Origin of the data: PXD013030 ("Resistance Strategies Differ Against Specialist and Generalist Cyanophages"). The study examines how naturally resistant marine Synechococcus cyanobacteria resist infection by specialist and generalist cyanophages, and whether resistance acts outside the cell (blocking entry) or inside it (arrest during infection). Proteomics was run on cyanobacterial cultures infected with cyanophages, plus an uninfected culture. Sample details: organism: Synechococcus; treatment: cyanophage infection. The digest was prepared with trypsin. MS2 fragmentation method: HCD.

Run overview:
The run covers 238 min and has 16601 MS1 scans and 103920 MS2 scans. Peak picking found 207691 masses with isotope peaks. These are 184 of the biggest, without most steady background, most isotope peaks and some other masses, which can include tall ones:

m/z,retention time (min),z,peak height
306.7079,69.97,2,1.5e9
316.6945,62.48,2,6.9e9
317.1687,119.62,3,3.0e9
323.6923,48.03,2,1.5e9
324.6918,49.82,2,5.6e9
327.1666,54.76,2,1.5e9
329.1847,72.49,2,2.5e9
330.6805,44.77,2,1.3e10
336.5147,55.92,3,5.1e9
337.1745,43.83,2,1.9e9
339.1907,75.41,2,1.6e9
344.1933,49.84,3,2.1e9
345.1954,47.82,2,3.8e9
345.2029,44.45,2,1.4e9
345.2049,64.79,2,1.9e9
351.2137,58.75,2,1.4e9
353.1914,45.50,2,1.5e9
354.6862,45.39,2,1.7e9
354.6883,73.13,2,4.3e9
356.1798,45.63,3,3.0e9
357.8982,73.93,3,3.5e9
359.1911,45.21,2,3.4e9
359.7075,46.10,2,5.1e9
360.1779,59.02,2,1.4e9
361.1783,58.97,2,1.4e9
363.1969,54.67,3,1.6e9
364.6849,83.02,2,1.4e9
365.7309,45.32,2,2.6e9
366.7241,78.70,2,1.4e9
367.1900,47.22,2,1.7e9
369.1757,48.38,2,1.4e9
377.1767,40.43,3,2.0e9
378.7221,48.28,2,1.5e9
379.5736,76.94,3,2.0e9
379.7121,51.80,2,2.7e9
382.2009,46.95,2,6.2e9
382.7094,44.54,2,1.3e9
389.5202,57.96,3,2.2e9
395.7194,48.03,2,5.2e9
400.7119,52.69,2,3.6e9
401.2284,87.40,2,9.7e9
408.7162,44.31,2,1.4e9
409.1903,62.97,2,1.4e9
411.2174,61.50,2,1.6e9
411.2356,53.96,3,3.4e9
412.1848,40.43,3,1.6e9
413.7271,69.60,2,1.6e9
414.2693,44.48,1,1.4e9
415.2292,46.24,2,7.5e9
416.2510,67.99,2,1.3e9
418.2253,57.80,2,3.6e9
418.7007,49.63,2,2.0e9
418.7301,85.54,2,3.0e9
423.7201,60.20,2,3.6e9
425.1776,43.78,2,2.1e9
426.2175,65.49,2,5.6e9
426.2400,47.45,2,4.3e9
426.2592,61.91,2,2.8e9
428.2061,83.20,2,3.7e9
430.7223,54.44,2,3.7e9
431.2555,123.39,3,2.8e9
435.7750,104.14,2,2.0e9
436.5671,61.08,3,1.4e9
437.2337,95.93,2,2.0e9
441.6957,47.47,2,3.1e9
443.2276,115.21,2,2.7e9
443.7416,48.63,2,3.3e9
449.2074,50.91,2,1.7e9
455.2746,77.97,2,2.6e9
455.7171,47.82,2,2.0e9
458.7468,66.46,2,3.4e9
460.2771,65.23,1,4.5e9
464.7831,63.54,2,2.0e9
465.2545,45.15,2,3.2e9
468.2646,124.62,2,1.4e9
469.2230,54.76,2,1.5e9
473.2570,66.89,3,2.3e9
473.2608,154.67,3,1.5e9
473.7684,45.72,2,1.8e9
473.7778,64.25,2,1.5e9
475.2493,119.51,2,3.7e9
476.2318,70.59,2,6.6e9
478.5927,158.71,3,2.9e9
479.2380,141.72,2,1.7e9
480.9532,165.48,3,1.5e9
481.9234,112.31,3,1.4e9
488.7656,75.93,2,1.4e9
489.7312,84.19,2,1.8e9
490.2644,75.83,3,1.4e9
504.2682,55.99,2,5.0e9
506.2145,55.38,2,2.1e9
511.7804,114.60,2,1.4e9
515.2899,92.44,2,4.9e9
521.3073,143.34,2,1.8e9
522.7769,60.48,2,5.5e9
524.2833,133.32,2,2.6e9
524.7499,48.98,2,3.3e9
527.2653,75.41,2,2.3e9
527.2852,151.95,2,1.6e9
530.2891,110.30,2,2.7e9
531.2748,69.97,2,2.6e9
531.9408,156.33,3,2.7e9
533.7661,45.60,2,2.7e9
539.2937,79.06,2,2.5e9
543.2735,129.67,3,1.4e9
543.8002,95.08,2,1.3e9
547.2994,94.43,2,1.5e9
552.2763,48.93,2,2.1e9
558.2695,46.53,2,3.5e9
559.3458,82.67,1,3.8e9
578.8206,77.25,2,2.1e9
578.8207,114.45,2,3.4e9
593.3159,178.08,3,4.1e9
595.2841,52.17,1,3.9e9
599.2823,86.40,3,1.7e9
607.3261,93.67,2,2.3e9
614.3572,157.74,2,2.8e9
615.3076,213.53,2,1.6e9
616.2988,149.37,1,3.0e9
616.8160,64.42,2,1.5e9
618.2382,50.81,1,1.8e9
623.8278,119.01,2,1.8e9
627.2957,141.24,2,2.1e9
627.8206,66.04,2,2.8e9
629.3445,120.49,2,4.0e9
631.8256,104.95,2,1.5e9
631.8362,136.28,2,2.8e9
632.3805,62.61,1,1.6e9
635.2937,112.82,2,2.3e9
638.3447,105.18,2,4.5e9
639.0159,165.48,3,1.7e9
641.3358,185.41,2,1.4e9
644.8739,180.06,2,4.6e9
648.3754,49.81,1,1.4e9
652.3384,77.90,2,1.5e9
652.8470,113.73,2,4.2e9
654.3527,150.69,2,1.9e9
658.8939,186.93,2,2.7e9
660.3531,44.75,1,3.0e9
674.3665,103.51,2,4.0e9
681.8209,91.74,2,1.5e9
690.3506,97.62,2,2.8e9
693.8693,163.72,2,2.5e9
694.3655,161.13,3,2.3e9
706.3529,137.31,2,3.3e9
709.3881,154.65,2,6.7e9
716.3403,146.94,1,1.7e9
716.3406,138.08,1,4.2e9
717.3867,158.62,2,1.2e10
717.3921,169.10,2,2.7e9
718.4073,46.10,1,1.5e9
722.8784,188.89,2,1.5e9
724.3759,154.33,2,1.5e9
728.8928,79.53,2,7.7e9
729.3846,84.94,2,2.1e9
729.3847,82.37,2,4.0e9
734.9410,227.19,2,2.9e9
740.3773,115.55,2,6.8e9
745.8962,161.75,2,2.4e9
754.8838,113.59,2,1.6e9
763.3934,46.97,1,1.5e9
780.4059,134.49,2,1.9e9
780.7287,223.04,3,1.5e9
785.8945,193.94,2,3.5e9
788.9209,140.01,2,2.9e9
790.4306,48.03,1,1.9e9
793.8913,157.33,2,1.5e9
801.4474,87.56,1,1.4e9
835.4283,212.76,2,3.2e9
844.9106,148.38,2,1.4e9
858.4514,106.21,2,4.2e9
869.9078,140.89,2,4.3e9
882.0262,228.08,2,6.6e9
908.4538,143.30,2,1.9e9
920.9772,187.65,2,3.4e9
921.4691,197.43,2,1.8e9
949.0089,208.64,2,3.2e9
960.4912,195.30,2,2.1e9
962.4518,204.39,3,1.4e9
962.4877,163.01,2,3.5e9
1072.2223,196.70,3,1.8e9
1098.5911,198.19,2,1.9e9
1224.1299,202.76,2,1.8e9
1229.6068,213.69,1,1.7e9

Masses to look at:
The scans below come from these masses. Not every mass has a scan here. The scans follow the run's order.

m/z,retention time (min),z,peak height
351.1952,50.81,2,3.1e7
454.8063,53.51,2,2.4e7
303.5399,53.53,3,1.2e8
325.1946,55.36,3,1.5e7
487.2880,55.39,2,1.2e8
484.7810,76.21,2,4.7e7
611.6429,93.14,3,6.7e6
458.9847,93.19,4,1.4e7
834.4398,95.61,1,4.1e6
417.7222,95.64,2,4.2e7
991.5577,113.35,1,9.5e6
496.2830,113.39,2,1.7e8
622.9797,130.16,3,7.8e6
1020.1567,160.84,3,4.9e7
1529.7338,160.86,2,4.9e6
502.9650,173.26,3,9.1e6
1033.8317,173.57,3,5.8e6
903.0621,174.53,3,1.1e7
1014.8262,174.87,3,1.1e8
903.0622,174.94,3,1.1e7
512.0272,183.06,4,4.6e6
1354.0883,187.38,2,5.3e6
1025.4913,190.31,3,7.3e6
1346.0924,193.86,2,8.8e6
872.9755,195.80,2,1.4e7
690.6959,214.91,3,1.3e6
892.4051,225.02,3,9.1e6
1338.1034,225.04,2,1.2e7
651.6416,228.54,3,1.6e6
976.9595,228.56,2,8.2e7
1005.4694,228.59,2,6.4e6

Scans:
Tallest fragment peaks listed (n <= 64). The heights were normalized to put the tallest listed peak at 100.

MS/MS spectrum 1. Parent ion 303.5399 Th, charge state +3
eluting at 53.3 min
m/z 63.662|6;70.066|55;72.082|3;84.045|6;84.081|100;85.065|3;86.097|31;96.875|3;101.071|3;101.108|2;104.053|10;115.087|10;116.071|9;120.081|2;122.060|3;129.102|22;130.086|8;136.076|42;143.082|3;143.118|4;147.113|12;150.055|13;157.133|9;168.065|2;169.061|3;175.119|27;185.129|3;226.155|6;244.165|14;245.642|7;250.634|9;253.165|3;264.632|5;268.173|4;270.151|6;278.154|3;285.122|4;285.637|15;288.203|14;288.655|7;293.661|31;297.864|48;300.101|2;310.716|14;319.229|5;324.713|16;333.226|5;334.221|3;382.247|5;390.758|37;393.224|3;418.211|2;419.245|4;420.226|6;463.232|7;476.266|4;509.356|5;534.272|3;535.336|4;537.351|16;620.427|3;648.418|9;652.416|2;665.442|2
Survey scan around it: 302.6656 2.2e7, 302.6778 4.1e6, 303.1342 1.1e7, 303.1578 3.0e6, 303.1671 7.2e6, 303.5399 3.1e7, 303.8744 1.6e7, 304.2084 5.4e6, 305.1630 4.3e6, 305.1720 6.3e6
Leading candidate: KLRPGLPK 99%
Peak labels:
147.113	y(1)
244.165	y(2)
390.758	y(7)^2
665.442	b(6)
333.226	b(6)^2
129.102	y(1)-H2O
130.086	y(1)-NH3
226.155	y(2)-H2O
382.247	y(7)-NH3^2
535.336	b(5)-NH3
268.173	b(5)-NH3^2
648.418	b(6)-NH3
324.713	b(6)-NH3^2
101.108	a(1)
297.864	p-NH3^3
70.066	imm. P
84.081	imm. K-NH3
86.097	imm. L/I

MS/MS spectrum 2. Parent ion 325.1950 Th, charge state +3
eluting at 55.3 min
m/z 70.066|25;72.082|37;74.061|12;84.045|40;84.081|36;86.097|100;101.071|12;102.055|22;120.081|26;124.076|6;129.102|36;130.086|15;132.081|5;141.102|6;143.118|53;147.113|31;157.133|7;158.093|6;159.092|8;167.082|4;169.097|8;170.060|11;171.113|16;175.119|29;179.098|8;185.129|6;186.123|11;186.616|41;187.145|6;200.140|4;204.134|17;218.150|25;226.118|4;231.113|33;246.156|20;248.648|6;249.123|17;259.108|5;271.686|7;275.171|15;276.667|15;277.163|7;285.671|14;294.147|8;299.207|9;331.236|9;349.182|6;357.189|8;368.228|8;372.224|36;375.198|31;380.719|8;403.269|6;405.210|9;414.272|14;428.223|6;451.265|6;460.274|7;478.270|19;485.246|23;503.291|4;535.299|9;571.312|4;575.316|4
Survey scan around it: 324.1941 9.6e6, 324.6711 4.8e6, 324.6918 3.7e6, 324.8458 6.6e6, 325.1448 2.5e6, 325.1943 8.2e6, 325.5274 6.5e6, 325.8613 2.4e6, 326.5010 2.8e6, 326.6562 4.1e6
Leading candidate: KGLSQEIAK 99%
Peak labels:
147.113	y(1)
74.061	y(1)^2
218.150	y(2)
331.236	y(3)
460.274	y(4)
186.123	b(2)
299.207	b(3)
129.102	y(1)-H2O
130.086	y(1)-NH3
200.140	y(2)-H2O
571.312	y(5)-NH3
285.671	y(5)-H2O^2
169.097	b(2)-NH3
141.102	b(3)-H2O^2
368.228	b(4)-H2O
248.648	b(5)-H2O^2
84.045	imm. E-H2O
84.081	imm. K-NH3
86.097	imm. L/I
101.071	imm. Q
102.055	imm. E

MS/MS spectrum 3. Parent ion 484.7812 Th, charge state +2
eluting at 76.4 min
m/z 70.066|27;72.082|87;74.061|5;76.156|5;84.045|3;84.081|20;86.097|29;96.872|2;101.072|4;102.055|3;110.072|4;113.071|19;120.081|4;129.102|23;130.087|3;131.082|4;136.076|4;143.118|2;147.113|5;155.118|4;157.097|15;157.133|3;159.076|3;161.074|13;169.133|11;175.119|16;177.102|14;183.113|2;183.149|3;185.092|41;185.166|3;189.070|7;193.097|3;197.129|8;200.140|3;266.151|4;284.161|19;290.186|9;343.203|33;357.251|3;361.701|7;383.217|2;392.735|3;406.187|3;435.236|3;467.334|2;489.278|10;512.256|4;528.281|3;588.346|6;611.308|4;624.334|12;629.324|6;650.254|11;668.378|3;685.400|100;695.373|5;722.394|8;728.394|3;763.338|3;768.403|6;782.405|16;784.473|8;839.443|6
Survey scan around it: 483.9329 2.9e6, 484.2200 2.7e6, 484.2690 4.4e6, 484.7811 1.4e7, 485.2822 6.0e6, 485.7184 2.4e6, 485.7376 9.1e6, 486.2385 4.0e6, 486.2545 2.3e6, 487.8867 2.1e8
Leading candidate: SPVPVSVQR 98%
Peak labels:
175.119	y(1)
489.278	y(4)
588.346	y(5)
685.400	y(6)
343.203	y(6)^2
784.473	y(7)
392.735	y(7)^2
185.092	b(2)
284.161	b(3)
668.378	y(6)-NH3
266.151	b(3)-H2O
157.097	a(2)
169.133	internal-PV-CO
197.129	internal-PV
70.066	imm. P
72.082	imm. V
84.045	imm. Q-NH3
101.072	imm. Q

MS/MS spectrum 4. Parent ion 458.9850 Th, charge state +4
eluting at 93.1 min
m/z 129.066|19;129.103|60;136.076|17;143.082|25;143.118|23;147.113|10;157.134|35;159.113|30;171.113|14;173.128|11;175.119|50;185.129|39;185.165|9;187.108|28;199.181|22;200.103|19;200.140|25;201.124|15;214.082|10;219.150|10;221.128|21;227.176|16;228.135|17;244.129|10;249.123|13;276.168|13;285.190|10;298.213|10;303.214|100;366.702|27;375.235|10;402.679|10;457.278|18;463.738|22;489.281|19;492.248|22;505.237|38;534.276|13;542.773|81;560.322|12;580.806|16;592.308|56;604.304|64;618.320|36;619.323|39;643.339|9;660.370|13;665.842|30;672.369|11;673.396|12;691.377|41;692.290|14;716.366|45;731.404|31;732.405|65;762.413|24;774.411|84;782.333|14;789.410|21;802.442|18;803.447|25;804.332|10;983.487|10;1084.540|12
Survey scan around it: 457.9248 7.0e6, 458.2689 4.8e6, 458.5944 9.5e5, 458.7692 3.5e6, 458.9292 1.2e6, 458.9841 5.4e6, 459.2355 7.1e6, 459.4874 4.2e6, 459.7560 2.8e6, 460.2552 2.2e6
Leading candidate: AGSSVTFVTGHEEIDKR 99%
Peak labels:
175.119	y(1)
303.214	y(2)
660.370	y(5)
789.410	y(6)
463.738	y(7)^2
983.487	y(8)
492.248	y(8)^2
1084.540	y(9)
542.773	y(9)^2
592.308	y(10)^2
665.842	y(11)^2
716.366	y(12)^2
129.066	b(2)
643.339	y(5)-NH3

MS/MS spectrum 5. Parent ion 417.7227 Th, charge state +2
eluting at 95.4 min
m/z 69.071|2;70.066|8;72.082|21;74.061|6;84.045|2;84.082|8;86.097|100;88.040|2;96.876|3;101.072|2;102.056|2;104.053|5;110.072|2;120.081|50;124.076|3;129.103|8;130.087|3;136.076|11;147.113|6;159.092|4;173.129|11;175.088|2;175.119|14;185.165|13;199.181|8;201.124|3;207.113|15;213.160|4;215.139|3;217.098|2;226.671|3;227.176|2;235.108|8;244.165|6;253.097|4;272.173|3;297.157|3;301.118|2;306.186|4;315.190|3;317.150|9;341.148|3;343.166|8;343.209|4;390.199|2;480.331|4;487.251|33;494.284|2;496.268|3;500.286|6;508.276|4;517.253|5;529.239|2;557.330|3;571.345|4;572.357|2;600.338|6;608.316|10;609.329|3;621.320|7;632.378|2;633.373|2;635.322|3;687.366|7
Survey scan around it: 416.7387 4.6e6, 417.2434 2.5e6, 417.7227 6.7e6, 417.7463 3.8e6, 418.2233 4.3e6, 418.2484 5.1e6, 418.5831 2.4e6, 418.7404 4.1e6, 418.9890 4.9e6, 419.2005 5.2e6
Leading candidate: FSIPNEK 98%
Peak labels:
147.113	y(1)
390.199	y(3)
487.251	y(4)
600.338	y(5)
687.366	y(6)
235.108	b(2)
129.103	y(1)-H2O
130.087	y(1)-NH3
217.098	b(2)-H2O
207.113	a(2)
173.129	internal-SI-CO
201.124	internal-SI
341.148	internal-PNE
70.066	imm. P
84.045	imm. E-H2O
84.082	imm. K-NH3
86.097	imm. L/I
102.056	imm. E
120.081	imm. F

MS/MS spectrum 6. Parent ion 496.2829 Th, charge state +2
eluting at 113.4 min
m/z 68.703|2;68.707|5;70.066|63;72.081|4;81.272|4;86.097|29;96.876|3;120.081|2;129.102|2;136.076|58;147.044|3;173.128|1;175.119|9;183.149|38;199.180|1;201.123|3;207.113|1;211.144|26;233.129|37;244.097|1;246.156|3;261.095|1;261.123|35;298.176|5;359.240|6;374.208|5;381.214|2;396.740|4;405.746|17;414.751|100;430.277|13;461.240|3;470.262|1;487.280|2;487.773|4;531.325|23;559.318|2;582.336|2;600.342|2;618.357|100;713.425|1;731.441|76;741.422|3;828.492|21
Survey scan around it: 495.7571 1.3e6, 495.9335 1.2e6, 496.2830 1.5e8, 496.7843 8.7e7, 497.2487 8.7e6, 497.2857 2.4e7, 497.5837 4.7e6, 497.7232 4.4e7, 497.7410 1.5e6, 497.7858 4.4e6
Leading candidate: YPLSTALAR 99%
Peak labels:
175.119	y(1)
246.156	y(2)
359.240	y(3)
430.277	y(4)
531.325	y(5)
618.357	y(6)
731.441	y(7)
828.492	y(8)
414.751	y(8)^2
261.123	b(2)
374.208	b(3)
461.240	b(4)
600.342	y(6)-H2O
713.425	y(7)-H2O
405.746	y(8)-H2O^2
233.129	a(2)
487.280	p-H2O^2
487.773	p-NH3^2
173.128	internal-LS-CO
183.149	internal-PL-CO
201.123	internal-LS
211.144	internal-PL
298.176	internal-PLS
470.262	internal-PLSTA
70.066	imm. P
86.097	imm. L/I
136.076	imm. Y

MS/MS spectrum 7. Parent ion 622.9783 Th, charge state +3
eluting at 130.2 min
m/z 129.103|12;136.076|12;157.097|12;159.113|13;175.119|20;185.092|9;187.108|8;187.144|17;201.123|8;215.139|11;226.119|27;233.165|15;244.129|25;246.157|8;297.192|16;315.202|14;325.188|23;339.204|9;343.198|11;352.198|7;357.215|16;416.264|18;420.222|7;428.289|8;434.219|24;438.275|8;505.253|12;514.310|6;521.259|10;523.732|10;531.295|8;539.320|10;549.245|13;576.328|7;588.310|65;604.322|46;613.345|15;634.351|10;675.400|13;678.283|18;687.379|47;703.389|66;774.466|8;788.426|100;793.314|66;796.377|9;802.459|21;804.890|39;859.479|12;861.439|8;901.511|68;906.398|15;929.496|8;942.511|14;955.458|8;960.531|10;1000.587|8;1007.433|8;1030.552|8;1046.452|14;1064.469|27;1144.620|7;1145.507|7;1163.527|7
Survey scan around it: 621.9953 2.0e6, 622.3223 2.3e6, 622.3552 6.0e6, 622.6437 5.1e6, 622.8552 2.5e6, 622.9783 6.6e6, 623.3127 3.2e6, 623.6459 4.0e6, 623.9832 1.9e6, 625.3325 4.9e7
Leading candidate: RYGAGVVVGTIDEDGMAR via the M+1 peak 99%
Peak labels:
175.119	y(1)
246.157	y(2)
434.219	y(4)
549.245	y(5)
678.283	y(6)
793.314	y(7)
906.398	y(8)
1064.469	y(10)
1163.527	y(11)
505.253	b(5)
604.322	b(6)
703.389	b(7)
352.198	b(7)^2
802.459	b(8)
859.479	b(9)
960.531	b(10)
1046.452	y(10)-H2O
523.732	y(10)-H2O^2
942.511	b(10)-H2O
576.328	a(6)
774.466	a(8)
357.215	internal-VVGT
136.076	imm. Y

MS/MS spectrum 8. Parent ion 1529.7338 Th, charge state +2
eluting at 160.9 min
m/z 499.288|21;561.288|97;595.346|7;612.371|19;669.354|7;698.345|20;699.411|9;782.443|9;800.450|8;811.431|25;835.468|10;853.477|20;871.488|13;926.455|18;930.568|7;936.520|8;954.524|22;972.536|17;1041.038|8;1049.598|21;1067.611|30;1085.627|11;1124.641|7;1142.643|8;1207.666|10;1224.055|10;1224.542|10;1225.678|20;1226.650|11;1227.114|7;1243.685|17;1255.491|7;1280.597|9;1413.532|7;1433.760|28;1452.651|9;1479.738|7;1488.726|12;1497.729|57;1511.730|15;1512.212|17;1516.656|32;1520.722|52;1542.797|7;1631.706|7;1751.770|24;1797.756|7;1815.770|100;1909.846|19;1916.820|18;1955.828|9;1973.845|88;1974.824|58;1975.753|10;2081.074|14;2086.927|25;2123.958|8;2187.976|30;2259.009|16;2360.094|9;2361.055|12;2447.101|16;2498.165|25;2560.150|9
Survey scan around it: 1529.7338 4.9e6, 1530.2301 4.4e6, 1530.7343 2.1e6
Leading candidate: GLTQVLSTATLGTPSDAQEM[Oxidation]DDLHPSTEK 99%
Peak labels:
561.288	y(5)
698.345	y(6)
811.431	y(7)
926.455	y(8)
1516.656	y(13)
1631.706	y(14)
1815.770	y(16)
1916.820	y(17)
1973.845	y(18)
2086.927	y(19)
2187.976	y(20)
2259.009	y(21)
2447.101	y(23)
1224.055	y(23)^2
2560.150	y(24)
1280.597	y(24)^2
499.288	b(5)
612.371	b(6)
699.411	b(7)
800.450	b(8)
871.488	b(9)
972.536	b(10)
1085.627	b(11)
1142.643	b(12)
1243.685	b(13)
1542.797	b(16)
2498.165	b(24)
1452.651	y(13)-CH4SO
1751.770	y(16)-CH4SO
1797.756	y(16)-H2O
1909.846	y(18)-CH4SO
1955.828	y(18)-H2O
595.346	b(6)-NH3
782.443	b(8)-H2O
853.477	b(9)-H2O
954.524	b(10)-H2O
1067.611	b(11)-H2O
1124.641	b(12)-H2O
1225.678	b(13)-H2O
1226.650	b(13)-NH3
1497.729	p-CH4SO^2
1520.722	p-H2O^2

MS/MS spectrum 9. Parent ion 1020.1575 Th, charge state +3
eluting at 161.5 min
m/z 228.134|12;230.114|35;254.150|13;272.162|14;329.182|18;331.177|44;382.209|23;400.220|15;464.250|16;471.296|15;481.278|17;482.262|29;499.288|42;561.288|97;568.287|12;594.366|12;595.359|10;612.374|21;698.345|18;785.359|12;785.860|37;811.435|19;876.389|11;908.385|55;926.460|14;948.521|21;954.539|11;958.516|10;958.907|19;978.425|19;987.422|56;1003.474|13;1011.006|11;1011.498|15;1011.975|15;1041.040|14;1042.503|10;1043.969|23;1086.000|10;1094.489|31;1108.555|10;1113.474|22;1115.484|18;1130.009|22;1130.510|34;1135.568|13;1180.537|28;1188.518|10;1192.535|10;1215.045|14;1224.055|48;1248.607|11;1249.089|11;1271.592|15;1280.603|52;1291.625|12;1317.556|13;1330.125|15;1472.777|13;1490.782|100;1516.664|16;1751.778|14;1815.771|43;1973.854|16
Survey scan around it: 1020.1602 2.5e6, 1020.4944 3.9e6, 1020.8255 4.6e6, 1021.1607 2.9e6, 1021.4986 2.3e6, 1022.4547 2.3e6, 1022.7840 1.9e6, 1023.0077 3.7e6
The same neutral mass as scan 8, at another charge. Recurring here: scan 8's y(6), y(7), y(8), y(13), y(16), y(18), y(23)^2 and y(24)^2.
Leading candidate: GLTQVLSTATLGTPSDAQEM[Oxidation]DDLHPSTEK 99%
Peak labels:
561.288	y(5)
698.345	y(6)
811.435	y(7)
926.460	y(8)
1188.518	y(10)
1317.556	y(11)
1516.664	y(13)
1815.771	y(16)
908.385	y(16)^2
958.907	y(17)^2
1973.854	y(18)
987.422	y(18)^2
1043.969	y(19)^2
1094.489	y(20)^2
1130.009	y(21)^2
1180.537	y(22)^2
1224.055	y(23)^2
1280.603	y(24)^2
1330.125	y(25)^2
272.162	b(3)
400.220	b(4)
499.288	b(5)
612.374	b(6)
1751.778	y(16)-CH4SO
876.389	y(16)-CH4SO^2
978.425	y(18)-H2O^2
1011.975	y(19)-CH4SO^2
1215.045	y(23)-H2O^2
1271.592	y(24)-H2O^2
254.150	b(3)-H2O
382.209	b(4)-H2O
481.278	b(5)-H2O
482.262	b(5)-NH3
594.366	b(6)-H2O
954.539	b(10)-H2O
471.296	a(5)
228.134	internal-QV
230.114	internal-TQ
329.182	internal-TQV
1130.510	y(21)^2 M+1

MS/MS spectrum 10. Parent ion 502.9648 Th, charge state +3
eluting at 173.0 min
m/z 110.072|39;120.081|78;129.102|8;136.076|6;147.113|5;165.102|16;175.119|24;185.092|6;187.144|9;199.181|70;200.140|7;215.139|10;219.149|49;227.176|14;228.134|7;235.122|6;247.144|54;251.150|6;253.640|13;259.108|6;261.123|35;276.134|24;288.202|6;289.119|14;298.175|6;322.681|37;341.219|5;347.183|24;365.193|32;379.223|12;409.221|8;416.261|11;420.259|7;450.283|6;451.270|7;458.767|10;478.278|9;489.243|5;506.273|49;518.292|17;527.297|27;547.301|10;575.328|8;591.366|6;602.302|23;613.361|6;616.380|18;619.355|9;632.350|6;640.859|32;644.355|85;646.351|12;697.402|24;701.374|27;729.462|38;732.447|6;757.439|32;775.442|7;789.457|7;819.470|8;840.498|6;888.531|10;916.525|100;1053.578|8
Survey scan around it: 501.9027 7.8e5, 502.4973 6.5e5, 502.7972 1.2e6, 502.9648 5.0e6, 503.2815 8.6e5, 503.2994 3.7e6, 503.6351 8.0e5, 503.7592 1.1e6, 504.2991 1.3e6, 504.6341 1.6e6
Leading candidate: LINIHPSLLPSFR 99%
Peak labels:
175.119	y(1)
409.221	y(3)
506.273	y(4)
253.640	y(4)^2
619.355	y(5)
732.447	y(6)
819.470	y(7)
916.525	y(8)
458.767	y(8)^2
1053.578	y(9)
527.297	y(9)^2
640.859	y(11)^2
697.402	y(12)^2
227.176	b(2)
341.219	b(3)
591.366	b(5)
775.442	b(7)
888.531	b(8)
489.243	y(4)-NH3
518.292	y(9)-H2O^2
575.328	y(10)-NH3^2
632.350	y(11)-NH3^2
757.439	b(7)-H2O
379.223	b(7)-H2O^2
199.181	a(2)
185.092	internal-PS
200.140	internal-IN-CO
228.134	internal-IN
251.150	internal-IH
298.175	internal-PSL
365.193	internal-NIH
478.278	internal-INIH
110.072	imm. H
120.081	imm. F

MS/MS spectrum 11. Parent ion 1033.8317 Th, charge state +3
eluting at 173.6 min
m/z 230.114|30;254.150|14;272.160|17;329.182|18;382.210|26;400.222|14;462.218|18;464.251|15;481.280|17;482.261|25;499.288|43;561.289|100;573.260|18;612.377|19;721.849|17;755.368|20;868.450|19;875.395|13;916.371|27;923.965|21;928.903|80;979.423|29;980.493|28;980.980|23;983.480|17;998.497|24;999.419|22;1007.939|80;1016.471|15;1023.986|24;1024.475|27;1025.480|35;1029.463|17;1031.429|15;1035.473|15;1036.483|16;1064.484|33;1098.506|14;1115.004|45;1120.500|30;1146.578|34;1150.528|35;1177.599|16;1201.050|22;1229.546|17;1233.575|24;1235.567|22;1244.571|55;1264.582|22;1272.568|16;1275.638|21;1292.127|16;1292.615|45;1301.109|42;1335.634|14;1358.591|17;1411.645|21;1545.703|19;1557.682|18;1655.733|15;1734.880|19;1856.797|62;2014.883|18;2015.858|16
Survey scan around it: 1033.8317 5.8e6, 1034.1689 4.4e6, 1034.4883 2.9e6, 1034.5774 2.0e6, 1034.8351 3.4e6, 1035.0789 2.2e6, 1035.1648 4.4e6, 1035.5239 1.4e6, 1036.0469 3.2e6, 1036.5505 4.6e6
Against scan 8, this peptide measures about 41.02 Da heavier. Shared peaks include that scan's b(5), b(6) and y(5). Moved by the same mass, divided by the ion's charge: scan 8's y(13) to 1557.682, y(16) to 1856.797, y(18) to 2014.883, y(23)^2 to 1244.571, y(24)^2 to 1301.109.
Leading candidate: GLTQVLSTATLGTPSDAQEMDDLH[Carbamidomethyl]PSTEK 90%
Peak labels:
561.289	y(5)
755.368	y(6)
868.450	y(7)
983.480	y(8)
1098.506	y(9)
1229.546	y(10)
1358.591	y(11)
1557.682	y(13)
1856.797	y(16)
928.903	y(16)^2
979.423	y(17)^2
2014.883	y(18)
1007.939	y(18)^2
1064.484	y(19)^2
1115.004	y(20)^2
1150.528	y(21)^2
1201.050	y(22)^2
1244.571	y(23)^2
1301.109	y(24)^2
272.160	b(3)
400.222	b(4)
499.288	b(5)
612.377	b(6)
999.419	y(18)-NH3^2
1235.567	y(23)-H2O^2
254.150	b(3)-H2O
382.210	b(4)-H2O
481.280	b(5)-H2O
482.261	b(5)-NH3
230.114	internal-TQ
329.182	internal-TQV

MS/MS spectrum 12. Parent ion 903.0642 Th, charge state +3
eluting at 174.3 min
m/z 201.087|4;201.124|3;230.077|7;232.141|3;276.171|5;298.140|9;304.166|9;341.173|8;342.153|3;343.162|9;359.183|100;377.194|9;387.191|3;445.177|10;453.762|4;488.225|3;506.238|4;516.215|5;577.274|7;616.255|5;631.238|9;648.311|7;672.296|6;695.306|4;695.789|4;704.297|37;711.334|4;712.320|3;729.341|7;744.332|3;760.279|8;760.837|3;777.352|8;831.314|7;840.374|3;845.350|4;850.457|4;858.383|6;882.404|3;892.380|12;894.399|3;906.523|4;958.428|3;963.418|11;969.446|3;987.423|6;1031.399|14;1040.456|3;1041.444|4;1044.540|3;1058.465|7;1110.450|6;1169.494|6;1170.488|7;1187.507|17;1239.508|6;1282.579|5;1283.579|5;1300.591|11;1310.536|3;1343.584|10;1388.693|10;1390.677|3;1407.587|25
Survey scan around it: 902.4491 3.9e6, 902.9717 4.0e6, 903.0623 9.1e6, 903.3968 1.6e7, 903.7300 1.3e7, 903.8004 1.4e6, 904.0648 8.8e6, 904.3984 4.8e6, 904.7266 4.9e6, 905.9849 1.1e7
Leading candidate: NDLGTDIEEAEIPAEM[Oxidation]ADEAAEW[Oxidation]R 75%
Peak labels:
377.194	y(2)
506.238	y(3)
577.274	y(4)
648.311	y(5)
777.352	y(6)
892.380	y(7)
963.418	y(8)
1110.450	y(9)
1310.536	y(11)
1407.587	y(12)
704.297	y(12)^2
760.837	y(13)^2
230.077	b(2)
343.162	b(3)
616.255	b(6)
729.341	b(7)
858.383	b(8)
987.423	b(9)
1058.465	b(10)
1187.507	b(11)
1300.591	b(12)
359.183	y(2)-H2O
488.225	y(3)-H2O
1343.584	y(12)-CH4SO
672.296	y(12)-CH4SO^2
695.789	y(12)-NH3^2
711.334	b(7)-H2O
712.320	b(7)-NH3
840.374	b(8)-H2O
1040.456	b(10)-H2O
1041.444	b(10)-NH3
1169.494	b(11)-H2O
1170.488	b(11)-NH3
1282.579	b(12)-H2O
201.087	internal-EA
298.140	internal-PAE
445.177	internal-PAEM[Oxidation]
516.215	internal-PAEM[Oxidation]A
631.238	internal-PAEM[Oxidation]AD
1283.579	b(12)-H2O M+1

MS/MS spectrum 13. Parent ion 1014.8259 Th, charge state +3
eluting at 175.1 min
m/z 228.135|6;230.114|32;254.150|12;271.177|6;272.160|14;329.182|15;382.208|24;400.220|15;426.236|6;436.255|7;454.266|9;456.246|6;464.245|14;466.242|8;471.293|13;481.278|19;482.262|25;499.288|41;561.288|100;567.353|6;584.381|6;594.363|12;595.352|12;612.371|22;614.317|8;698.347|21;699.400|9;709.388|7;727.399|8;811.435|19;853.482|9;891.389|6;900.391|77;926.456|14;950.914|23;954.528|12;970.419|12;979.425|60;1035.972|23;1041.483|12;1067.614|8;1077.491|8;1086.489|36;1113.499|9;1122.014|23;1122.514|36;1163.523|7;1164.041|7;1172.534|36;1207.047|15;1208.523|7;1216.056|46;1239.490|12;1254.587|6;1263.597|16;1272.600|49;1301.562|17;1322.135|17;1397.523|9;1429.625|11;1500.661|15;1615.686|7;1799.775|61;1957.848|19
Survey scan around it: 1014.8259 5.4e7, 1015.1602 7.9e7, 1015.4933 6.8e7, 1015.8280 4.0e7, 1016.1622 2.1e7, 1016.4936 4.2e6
Against scan 11, this peptide measures about 57.02 Da lighter. The peaks in common include that scan's b(3), b(4), b(5), b(6) and y(5). Moved by the same mass: that scan's y(6) to 698.347, y(7) to 811.435, y(8) to 926.456, y(9) to 1041.483, y(10) to 1172.534.
Leading candidate: GLTQVLSTATLGTPSDAQEMDDLHPSTEK 99%
Peak labels:
561.288	y(5)
698.347	y(6)
811.435	y(7)
926.456	y(8)
1041.483	y(9)
1172.534	y(10)
1301.562	y(11)
1429.625	y(12)
1500.661	y(13)
1615.686	y(14)
1799.775	y(16)
900.391	y(16)^2
950.914	y(17)^2
1957.848	y(18)
979.425	y(18)^2
1035.972	y(19)^2
1086.489	y(20)^2
1122.014	y(21)^2
1216.056	y(23)^2
1272.600	y(24)^2
1322.135	y(25)^2
272.160	b(3)
400.220	b(4)
499.288	b(5)
612.371	b(6)
699.400	b(7)
891.389	y(16)-H2O^2
970.419	y(18)-H2O^2
1077.491	y(20)-H2O^2
1113.499	y(21)-NH3^2
1163.523	y(22)-H2O^2
1207.047	y(23)-H2O^2
1263.597	y(24)-H2O^2
254.150	b(3)-H2O
382.208	b(4)-H2O
481.278	b(5)-H2O
482.262	b(5)-NH3
594.363	b(6)-H2O
595.352	b(6)-NH3
853.482	b(9)-H2O
954.528	b(10)-H2O
1067.614	b(11)-H2O
471.293	a(5)
228.135	internal-QV
230.114	internal-TQ
329.182	internal-TQV
1122.514	y(21)^2 M+1

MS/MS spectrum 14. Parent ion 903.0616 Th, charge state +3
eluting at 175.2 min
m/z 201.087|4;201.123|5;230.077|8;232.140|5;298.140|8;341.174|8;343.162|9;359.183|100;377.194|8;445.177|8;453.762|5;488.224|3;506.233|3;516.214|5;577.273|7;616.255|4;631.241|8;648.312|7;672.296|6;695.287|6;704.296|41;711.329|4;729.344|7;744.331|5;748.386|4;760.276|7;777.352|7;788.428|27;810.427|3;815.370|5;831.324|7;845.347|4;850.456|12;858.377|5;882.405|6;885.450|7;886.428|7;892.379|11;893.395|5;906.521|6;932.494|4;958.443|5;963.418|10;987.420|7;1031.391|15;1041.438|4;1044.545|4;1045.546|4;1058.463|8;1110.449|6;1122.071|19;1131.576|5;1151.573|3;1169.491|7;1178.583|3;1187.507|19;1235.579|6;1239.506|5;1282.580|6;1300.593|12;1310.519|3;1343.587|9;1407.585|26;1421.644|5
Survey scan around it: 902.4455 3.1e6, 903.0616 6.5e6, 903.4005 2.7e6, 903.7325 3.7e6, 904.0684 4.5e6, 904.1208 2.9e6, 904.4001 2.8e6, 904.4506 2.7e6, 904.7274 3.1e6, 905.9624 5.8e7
Leading candidate: NDLGTDIEEAEIPAEM[Oxidation]ADEAAEW[Oxidation]R 75%
Peak labels:
377.194	y(2)
506.233	y(3)
577.273	y(4)
648.312	y(5)
777.352	y(6)
892.379	y(7)
963.418	y(8)
1110.449	y(9)
1239.506	y(10)
1407.585	y(12)
704.296	y(12)^2
230.077	b(2)
343.162	b(3)
616.255	b(6)
729.344	b(7)
858.377	b(8)
987.420	b(9)
1058.463	b(10)
1187.507	b(11)
1300.593	b(12)
359.183	y(2)-H2O
488.224	y(3)-H2O
1343.587	y(12)-CH4SO
672.296	y(12)-CH4SO^2
695.287	y(12)-H2O^2
711.329	b(7)-H2O
1041.438	b(10)-NH3
1169.491	b(11)-H2O
1282.580	b(12)-H2O
201.087	internal-EA
298.140	internal-PAE
445.177	internal-PAEM[Oxidation]
516.214	internal-PAEM[Oxidation]A
631.241	internal-PAEM[Oxidation]AD

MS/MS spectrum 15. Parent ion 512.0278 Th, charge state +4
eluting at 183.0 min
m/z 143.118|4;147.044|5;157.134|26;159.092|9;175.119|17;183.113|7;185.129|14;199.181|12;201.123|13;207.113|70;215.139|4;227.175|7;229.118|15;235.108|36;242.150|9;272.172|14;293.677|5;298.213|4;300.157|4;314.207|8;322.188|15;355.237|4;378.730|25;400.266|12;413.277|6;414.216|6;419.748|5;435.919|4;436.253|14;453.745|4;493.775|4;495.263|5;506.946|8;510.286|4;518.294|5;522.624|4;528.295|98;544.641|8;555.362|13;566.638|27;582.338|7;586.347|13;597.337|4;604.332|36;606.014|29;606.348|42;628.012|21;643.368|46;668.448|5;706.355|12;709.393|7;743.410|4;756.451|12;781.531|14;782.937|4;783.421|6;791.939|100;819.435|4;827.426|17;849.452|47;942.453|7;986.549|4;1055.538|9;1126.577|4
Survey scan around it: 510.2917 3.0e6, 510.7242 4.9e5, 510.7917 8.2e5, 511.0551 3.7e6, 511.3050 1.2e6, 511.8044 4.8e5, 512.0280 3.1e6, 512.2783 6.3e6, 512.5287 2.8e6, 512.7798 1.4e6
Leading candidate: YAIDPTRIETELGWKPR 99%
Peak labels:
175.119	y(1)
272.172	y(2)
400.266	y(3)
586.347	y(4)
293.677	y(4)^2
643.368	y(5)
322.188	y(5)^2
756.451	y(6)
378.730	y(6)^2
986.549	y(8)
493.775	y(8)^2
743.410	y(12)^2
791.939	y(13)^2
528.295	y(13)^3
849.452	y(14)^2
566.638	y(14)^3
604.332	y(15)^3
628.012	y(16)^3
235.108	b(2)
782.937	y(13)-H2O^2
783.421	y(13)-NH3^2
207.113	a(2)
157.134	internal-AI-CO
185.129	internal-AI
201.123	internal-ID-CO
229.118	internal-ID
300.157	internal-AID
597.337	internal-PTRIE
159.092	imm. W

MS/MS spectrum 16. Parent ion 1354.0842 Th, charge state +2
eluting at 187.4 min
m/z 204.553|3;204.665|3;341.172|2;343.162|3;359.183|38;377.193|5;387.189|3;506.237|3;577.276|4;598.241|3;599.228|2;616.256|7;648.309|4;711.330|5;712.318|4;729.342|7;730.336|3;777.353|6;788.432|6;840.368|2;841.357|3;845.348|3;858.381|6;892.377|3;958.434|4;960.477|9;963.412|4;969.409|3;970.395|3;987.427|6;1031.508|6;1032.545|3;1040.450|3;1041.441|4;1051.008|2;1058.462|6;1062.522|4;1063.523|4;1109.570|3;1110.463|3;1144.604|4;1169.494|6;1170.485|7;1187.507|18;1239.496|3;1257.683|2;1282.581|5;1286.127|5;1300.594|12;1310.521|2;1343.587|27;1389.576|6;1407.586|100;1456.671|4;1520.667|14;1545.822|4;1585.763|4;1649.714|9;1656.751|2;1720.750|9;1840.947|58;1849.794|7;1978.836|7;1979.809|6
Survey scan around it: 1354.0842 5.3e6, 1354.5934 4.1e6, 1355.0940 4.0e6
Leading candidate: NDLGTDIEEAEIPAEM[Oxidation]ADEAAEW[Oxidation]R 75%
Peak labels:
377.193	y(2)
506.237	y(3)
577.276	y(4)
648.309	y(5)
777.353	y(6)
892.377	y(7)
963.412	y(8)
1110.463	y(9)
1239.496	y(10)
1310.521	y(11)
1407.586	y(12)
1520.667	y(13)
1649.714	y(14)
1720.750	y(15)
1849.794	y(16)
1978.836	y(17)
343.162	b(3)
616.256	b(6)
729.342	b(7)
858.381	b(8)
987.427	b(9)
1058.462	b(10)
1187.507	b(11)
1300.594	b(12)
359.183	y(2)-H2O
1343.587	y(12)-CH4SO
1389.576	y(12)-H2O
1456.671	y(13)-CH4SO
1656.751	y(15)-CH4SO
598.241	b(6)-H2O
599.228	b(6)-NH3
711.330	b(7)-H2O
712.318	b(7)-NH3
840.368	b(8)-H2O
841.357	b(8)-NH3
969.409	b(9)-H2O
970.395	b(9)-NH3
1040.450	b(10)-H2O
1041.441	b(10)-NH3
1169.494	b(11)-H2O
1170.485	b(11)-NH3
1282.581	b(12)-H2O
387.189	internal-DLGT

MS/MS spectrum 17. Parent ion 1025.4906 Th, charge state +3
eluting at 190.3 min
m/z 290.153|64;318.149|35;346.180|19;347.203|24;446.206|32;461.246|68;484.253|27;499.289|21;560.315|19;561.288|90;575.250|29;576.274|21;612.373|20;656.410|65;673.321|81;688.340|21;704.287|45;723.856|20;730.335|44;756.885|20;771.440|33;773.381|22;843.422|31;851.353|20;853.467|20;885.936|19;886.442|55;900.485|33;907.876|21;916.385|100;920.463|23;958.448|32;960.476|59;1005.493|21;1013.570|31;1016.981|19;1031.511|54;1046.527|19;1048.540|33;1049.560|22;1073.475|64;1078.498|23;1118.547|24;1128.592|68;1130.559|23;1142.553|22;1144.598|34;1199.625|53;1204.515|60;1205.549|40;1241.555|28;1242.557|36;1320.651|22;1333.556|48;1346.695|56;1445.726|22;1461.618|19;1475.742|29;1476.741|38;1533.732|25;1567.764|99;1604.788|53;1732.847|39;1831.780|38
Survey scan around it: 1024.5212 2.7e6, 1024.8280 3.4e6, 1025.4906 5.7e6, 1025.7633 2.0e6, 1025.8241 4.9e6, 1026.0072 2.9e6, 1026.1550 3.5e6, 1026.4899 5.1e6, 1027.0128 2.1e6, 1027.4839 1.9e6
Leading candidate: no confident match

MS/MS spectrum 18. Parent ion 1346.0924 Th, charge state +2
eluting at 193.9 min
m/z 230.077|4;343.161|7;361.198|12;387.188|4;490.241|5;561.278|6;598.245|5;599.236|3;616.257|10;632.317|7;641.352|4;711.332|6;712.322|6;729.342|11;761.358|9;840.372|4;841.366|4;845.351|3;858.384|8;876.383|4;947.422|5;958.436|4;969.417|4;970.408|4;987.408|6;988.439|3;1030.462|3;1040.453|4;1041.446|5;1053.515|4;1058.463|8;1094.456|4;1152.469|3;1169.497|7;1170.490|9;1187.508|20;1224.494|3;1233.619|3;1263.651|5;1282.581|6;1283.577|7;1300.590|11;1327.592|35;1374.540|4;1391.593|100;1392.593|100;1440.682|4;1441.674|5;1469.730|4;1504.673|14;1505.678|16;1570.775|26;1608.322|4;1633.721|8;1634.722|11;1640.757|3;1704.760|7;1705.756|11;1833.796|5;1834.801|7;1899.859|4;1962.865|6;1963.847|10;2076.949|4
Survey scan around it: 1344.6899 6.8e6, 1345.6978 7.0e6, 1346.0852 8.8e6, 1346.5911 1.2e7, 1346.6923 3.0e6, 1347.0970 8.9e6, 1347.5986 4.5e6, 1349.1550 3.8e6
Leading candidate: NDLGTDIEEAEIPAEM[Oxidation]ADEAAEWR 99%
Peak labels:
361.198	y(2)
490.241	y(3)
561.278	y(4)
632.317	y(5)
761.358	y(6)
876.383	y(7)
947.422	y(8)
1094.456	y(9)
1391.593	y(12)
1504.673	y(13)
1633.721	y(14)
1704.760	y(15)
1833.796	y(16)
230.077	b(2)
343.161	b(3)
616.257	b(6)
729.342	b(7)
858.384	b(8)
1058.463	b(10)
1187.508	b(11)
1300.590	b(12)
1327.592	y(12)-CH4SO
1440.682	y(13)-CH4SO
1640.757	y(15)-CH4SO
598.245	b(6)-H2O
599.236	b(6)-NH3
711.332	b(7)-H2O
840.372	b(8)-H2O
841.366	b(8)-NH3
969.417	b(9)-H2O
970.408	b(9)-NH3
1040.453	b(10)-H2O
1041.446	b(10)-NH3
1169.497	b(11)-H2O
1170.490	b(11)-NH3
1282.581	b(12)-H2O
1030.462	a(10)
387.188	internal-DLGT
1283.577	b(12)-H2O M+1
1392.593	y(12) M+1
1441.674	y(13)-CH4SO M+1
1505.678	y(13) M+1
1634.722	y(14) M+1
1705.756	y(15) M+1
1834.801	y(16) M+1

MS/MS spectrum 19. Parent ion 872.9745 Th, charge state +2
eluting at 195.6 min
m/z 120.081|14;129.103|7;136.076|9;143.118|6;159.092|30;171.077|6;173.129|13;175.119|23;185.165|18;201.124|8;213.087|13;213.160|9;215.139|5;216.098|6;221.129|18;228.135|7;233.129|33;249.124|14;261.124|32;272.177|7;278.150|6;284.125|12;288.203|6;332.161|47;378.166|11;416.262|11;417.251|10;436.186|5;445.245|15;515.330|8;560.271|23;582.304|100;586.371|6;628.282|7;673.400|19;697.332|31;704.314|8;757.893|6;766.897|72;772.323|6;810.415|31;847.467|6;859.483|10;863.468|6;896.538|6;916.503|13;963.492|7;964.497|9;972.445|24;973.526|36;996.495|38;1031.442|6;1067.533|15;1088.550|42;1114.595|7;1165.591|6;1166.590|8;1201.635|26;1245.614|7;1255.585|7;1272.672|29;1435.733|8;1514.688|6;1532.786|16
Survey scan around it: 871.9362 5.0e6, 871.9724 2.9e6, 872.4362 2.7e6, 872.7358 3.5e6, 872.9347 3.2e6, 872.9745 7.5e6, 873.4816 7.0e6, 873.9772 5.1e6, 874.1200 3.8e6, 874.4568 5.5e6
Leading candidate: LVPYALDGGWSAVQLR 99%
Peak labels:
175.119	y(1)
288.203	y(2)
416.262	y(3)
515.330	y(4)
586.371	y(5)
673.400	y(6)
859.483	y(7)
916.503	y(8)
973.526	y(9)
1088.550	y(10)
1201.635	y(11)
1272.672	y(12)
1435.733	y(13)
1532.786	y(14)
766.897	y(14)^2
213.160	b(2)
757.893	y(14)-H2O^2
185.165	a(2)
332.161	internal-PYA
445.245	internal-PYAL
560.271	internal-PYALD
136.076	imm. Y
159.092	imm. W

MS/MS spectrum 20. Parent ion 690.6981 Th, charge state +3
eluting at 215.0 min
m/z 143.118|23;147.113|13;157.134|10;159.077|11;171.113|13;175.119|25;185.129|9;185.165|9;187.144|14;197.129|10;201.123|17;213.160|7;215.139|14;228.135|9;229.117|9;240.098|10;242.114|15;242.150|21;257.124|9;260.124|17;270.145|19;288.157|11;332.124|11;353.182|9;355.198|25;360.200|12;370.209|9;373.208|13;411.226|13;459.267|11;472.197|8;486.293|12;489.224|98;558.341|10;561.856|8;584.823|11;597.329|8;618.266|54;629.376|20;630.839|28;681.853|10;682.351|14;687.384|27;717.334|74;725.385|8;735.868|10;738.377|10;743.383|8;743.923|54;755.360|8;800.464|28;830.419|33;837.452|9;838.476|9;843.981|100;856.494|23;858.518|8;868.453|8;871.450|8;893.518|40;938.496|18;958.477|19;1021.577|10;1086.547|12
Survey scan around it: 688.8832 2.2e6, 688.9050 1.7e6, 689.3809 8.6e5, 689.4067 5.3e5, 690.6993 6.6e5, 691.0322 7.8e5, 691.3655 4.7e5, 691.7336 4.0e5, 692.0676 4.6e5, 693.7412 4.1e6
Leading candidate: SATLLEQLQQQLVEPGC[Carbamidomethyl]R 90%
Peak labels:
175.119	y(1)
489.224	y(4)
618.266	y(5)
717.334	y(6)
830.419	y(7)
958.477	y(8)
1086.547	y(9)
159.077	b(2)
260.124	b(3)
373.208	b(4)
486.293	b(5)
472.197	y(4)-NH3
242.114	b(3)-H2O
355.198	b(4)-H2O
597.329	b(6)-H2O
725.385	b(7)-H2O
370.209	internal-QLQ

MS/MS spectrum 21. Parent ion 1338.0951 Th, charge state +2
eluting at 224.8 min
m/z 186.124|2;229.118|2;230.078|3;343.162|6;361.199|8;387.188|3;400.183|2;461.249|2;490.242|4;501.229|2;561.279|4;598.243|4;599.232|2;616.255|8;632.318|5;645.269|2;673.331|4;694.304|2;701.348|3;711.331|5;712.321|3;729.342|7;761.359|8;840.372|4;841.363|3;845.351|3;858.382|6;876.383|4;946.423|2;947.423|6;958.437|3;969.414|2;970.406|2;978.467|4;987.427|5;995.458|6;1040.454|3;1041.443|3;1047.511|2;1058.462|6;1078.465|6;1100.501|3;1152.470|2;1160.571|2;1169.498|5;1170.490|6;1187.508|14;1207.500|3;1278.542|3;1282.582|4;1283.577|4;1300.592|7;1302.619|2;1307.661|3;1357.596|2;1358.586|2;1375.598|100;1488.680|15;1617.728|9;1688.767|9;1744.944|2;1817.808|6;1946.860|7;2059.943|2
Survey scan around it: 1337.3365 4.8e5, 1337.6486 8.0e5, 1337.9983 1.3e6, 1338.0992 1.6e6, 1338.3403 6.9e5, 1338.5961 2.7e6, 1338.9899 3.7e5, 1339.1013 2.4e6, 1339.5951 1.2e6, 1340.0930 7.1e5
Against scan 18, the neutral mass is about 15.99 Da lighter. Recurring here: scan 18's b(12), y(2), y(3), y(4), y(5), y(6), y(7) and y(8). Moved by the same mass: that scan's y(9) to 1078.465, y(12) to 1375.598, y(13) to 1488.680, y(14) to 1617.728, y(15) to 1688.767.
Leading candidate: NDLGTDIEEAEIPAEMADEAAEWR 99%
Peak labels:
361.199	y(2)
490.242	y(3)
561.279	y(4)
632.318	y(5)
761.359	y(6)
876.383	y(7)
947.423	y(8)
1078.465	y(9)
1207.500	y(10)
1278.542	y(11)
1375.598	y(12)
1488.680	y(13)
1617.728	y(14)
1688.767	y(15)
1817.808	y(16)
1946.860	y(17)
2059.943	y(18)
230.078	b(2)
343.162	b(3)
400.183	b(4)
501.229	b(5)
616.255	b(6)
729.342	b(7)
858.382	b(8)
987.427	b(9)
1058.462	b(10)
1187.508	b(11)
1300.592	b(12)
1357.596	y(12)-H2O
598.243	b(6)-H2O
599.232	b(6)-NH3
711.331	b(7)-H2O
712.321	b(7)-NH3
840.372	b(8)-H2O
841.363	b(8)-NH3
969.414	b(9)-H2O
970.406	b(9)-NH3
1040.454	b(10)-H2O
1041.443	b(10)-NH3
1169.498	b(11)-H2O
1170.490	b(11)-NH3
1282.582	b(12)-H2O
701.348	a(7)
229.118	internal-DL
387.188	internal-DLGT
1283.577	b(12)-H2O M+1

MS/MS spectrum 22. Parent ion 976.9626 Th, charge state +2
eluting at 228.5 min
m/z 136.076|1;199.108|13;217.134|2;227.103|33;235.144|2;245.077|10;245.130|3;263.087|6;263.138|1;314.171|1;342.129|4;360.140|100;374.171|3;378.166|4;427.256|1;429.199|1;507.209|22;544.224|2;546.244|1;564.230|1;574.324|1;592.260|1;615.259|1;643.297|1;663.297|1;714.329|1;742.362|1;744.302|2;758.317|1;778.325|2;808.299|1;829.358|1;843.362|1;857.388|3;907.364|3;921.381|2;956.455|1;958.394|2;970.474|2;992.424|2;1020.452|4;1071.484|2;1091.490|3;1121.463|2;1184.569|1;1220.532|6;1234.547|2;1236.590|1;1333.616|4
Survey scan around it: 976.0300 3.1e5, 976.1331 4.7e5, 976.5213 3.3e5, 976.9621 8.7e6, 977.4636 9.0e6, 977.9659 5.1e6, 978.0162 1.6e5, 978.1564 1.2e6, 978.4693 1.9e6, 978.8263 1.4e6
Leading candidate: VYDVDADELAELLFPED 90%
Peak labels:
263.087	y(2)
360.140	y(3)
507.209	y(4)
263.138	b(2)
378.166	b(3)
592.260	b(5)
663.297	b(6)
778.325	b(7)
907.364	b(8)
1020.452	b(9)
1091.490	b(10)
1220.532	b(11)
1333.616	b(12)
245.077	y(2)-H2O
342.129	y(3)-H2O
245.130	b(2)-H2O
235.144	a(2)
199.108	internal-PE-CO
227.103	internal-PE
314.171	internal-ELA
374.171	internal-FPE
427.256	internal-LAEL
429.199	internal-ADEL
136.076	imm. Y

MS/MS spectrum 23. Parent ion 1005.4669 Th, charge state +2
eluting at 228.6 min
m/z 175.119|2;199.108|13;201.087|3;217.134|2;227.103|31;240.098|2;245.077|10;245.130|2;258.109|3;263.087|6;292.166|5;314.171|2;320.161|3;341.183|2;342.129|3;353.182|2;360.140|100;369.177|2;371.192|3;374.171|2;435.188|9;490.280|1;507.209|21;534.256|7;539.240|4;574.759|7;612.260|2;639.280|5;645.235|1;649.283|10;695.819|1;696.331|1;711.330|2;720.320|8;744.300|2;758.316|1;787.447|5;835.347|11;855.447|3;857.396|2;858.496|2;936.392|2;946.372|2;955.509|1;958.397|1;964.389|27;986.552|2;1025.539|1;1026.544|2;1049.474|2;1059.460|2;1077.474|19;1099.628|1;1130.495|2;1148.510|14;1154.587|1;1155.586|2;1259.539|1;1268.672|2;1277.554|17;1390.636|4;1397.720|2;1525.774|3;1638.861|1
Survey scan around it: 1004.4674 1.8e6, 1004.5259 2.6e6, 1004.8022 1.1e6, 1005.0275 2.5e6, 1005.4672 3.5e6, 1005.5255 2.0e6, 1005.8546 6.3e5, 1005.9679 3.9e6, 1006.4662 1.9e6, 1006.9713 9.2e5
Leading candidate: [Carbamidomethyl]-VYDVDADELAELLFPED 35%; VYD[Carbamidomethyl]VDADELAELLFPED 5%
Peak labels, assuming the first:
263.087	y(2)
360.140	y(3)
507.209	y(4)
320.161	b(2)
435.188	b(3)
534.256	b(4)
649.283	b(5)
720.320	b(6)
835.347	b(7)
964.389	b(8)
1077.474	b(9)
1148.510	b(10)
1277.554	b(11)
1390.636	b(12)
245.077	y(2)-H2O
342.129	y(3)-H2O
946.372	b(8)-H2O
1059.460	b(9)-H2O
1130.495	b(10)-H2O
1259.539	b(11)-H2O
292.166	a(2)
936.392	a(8)
1049.474	a(9)
199.108	internal-PE-CO
201.087	internal-AE
217.134	internal-FP-CO
227.103	internal-PE
245.130	internal-FP
314.171	internal-ELA
374.171	internal-FPE

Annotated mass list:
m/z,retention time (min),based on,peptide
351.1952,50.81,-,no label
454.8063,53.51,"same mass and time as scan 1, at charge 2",KLRPGLPK
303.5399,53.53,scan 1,KLRPGLPK
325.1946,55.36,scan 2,KGLSQEIAK
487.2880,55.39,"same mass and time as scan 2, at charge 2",KGLSQEIAK
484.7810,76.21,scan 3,SPVPVSVQR
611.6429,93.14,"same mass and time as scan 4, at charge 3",AGSSVTFVTGHEEIDKR
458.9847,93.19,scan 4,AGSSVTFVTGHEEIDKR
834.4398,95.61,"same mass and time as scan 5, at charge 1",FSIPNEK
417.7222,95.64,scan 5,FSIPNEK
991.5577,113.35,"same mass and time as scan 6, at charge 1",YPLSTALAR
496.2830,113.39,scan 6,YPLSTALAR
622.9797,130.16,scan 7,RYGAGVVVGTIDEDGMAR via the M+1 peak
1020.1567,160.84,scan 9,GLTQVLSTATLGTPSDAQEM[Oxidation]DDLHPSTEK
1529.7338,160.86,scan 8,GLTQVLSTATLGTPSDAQEM[Oxidation]DDLHPSTEK
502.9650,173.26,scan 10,LINIHPSLLPSFR
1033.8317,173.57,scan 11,GLTQVLSTATLGTPSDAQEMDDLH[Carbamidomethyl]PSTEK
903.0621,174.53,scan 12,NDLGTDIEEAEIPAEM[Oxidation]ADEAAEW[Oxidation]R (uncertain)
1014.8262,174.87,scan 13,GLTQVLSTATLGTPSDAQEMDDLHPSTEK
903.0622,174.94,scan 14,NDLGTDIEEAEIPAEM[Oxidation]ADEAAEW[Oxidation]R (uncertain)
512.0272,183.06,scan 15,YAIDPTRIETELGWKPR
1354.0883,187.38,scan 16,NDLGTDIEEAEIPAEM[Oxidation]ADEAAEW[Oxidation]R (uncertain)
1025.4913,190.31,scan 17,no label
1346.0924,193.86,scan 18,NDLGTDIEEAEIPAEM[Oxidation]ADEAAEWR
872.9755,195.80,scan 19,LVPYALDGGWSAVQLR
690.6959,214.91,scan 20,SATLLEQLQQQLVEPGC[Carbamidomethyl]R
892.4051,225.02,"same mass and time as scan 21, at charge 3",NDLGTDIEEAEIPAEMADEAAEWR
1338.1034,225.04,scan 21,NDLGTDIEEAEIPAEMADEAAEWR
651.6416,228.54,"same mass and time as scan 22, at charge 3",VYDVDADELAELLFPED
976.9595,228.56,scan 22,VYDVDADELAELLFPED
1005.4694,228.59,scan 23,[Carbamidomethyl]-VYDVDADELAELLFPED (only a guess)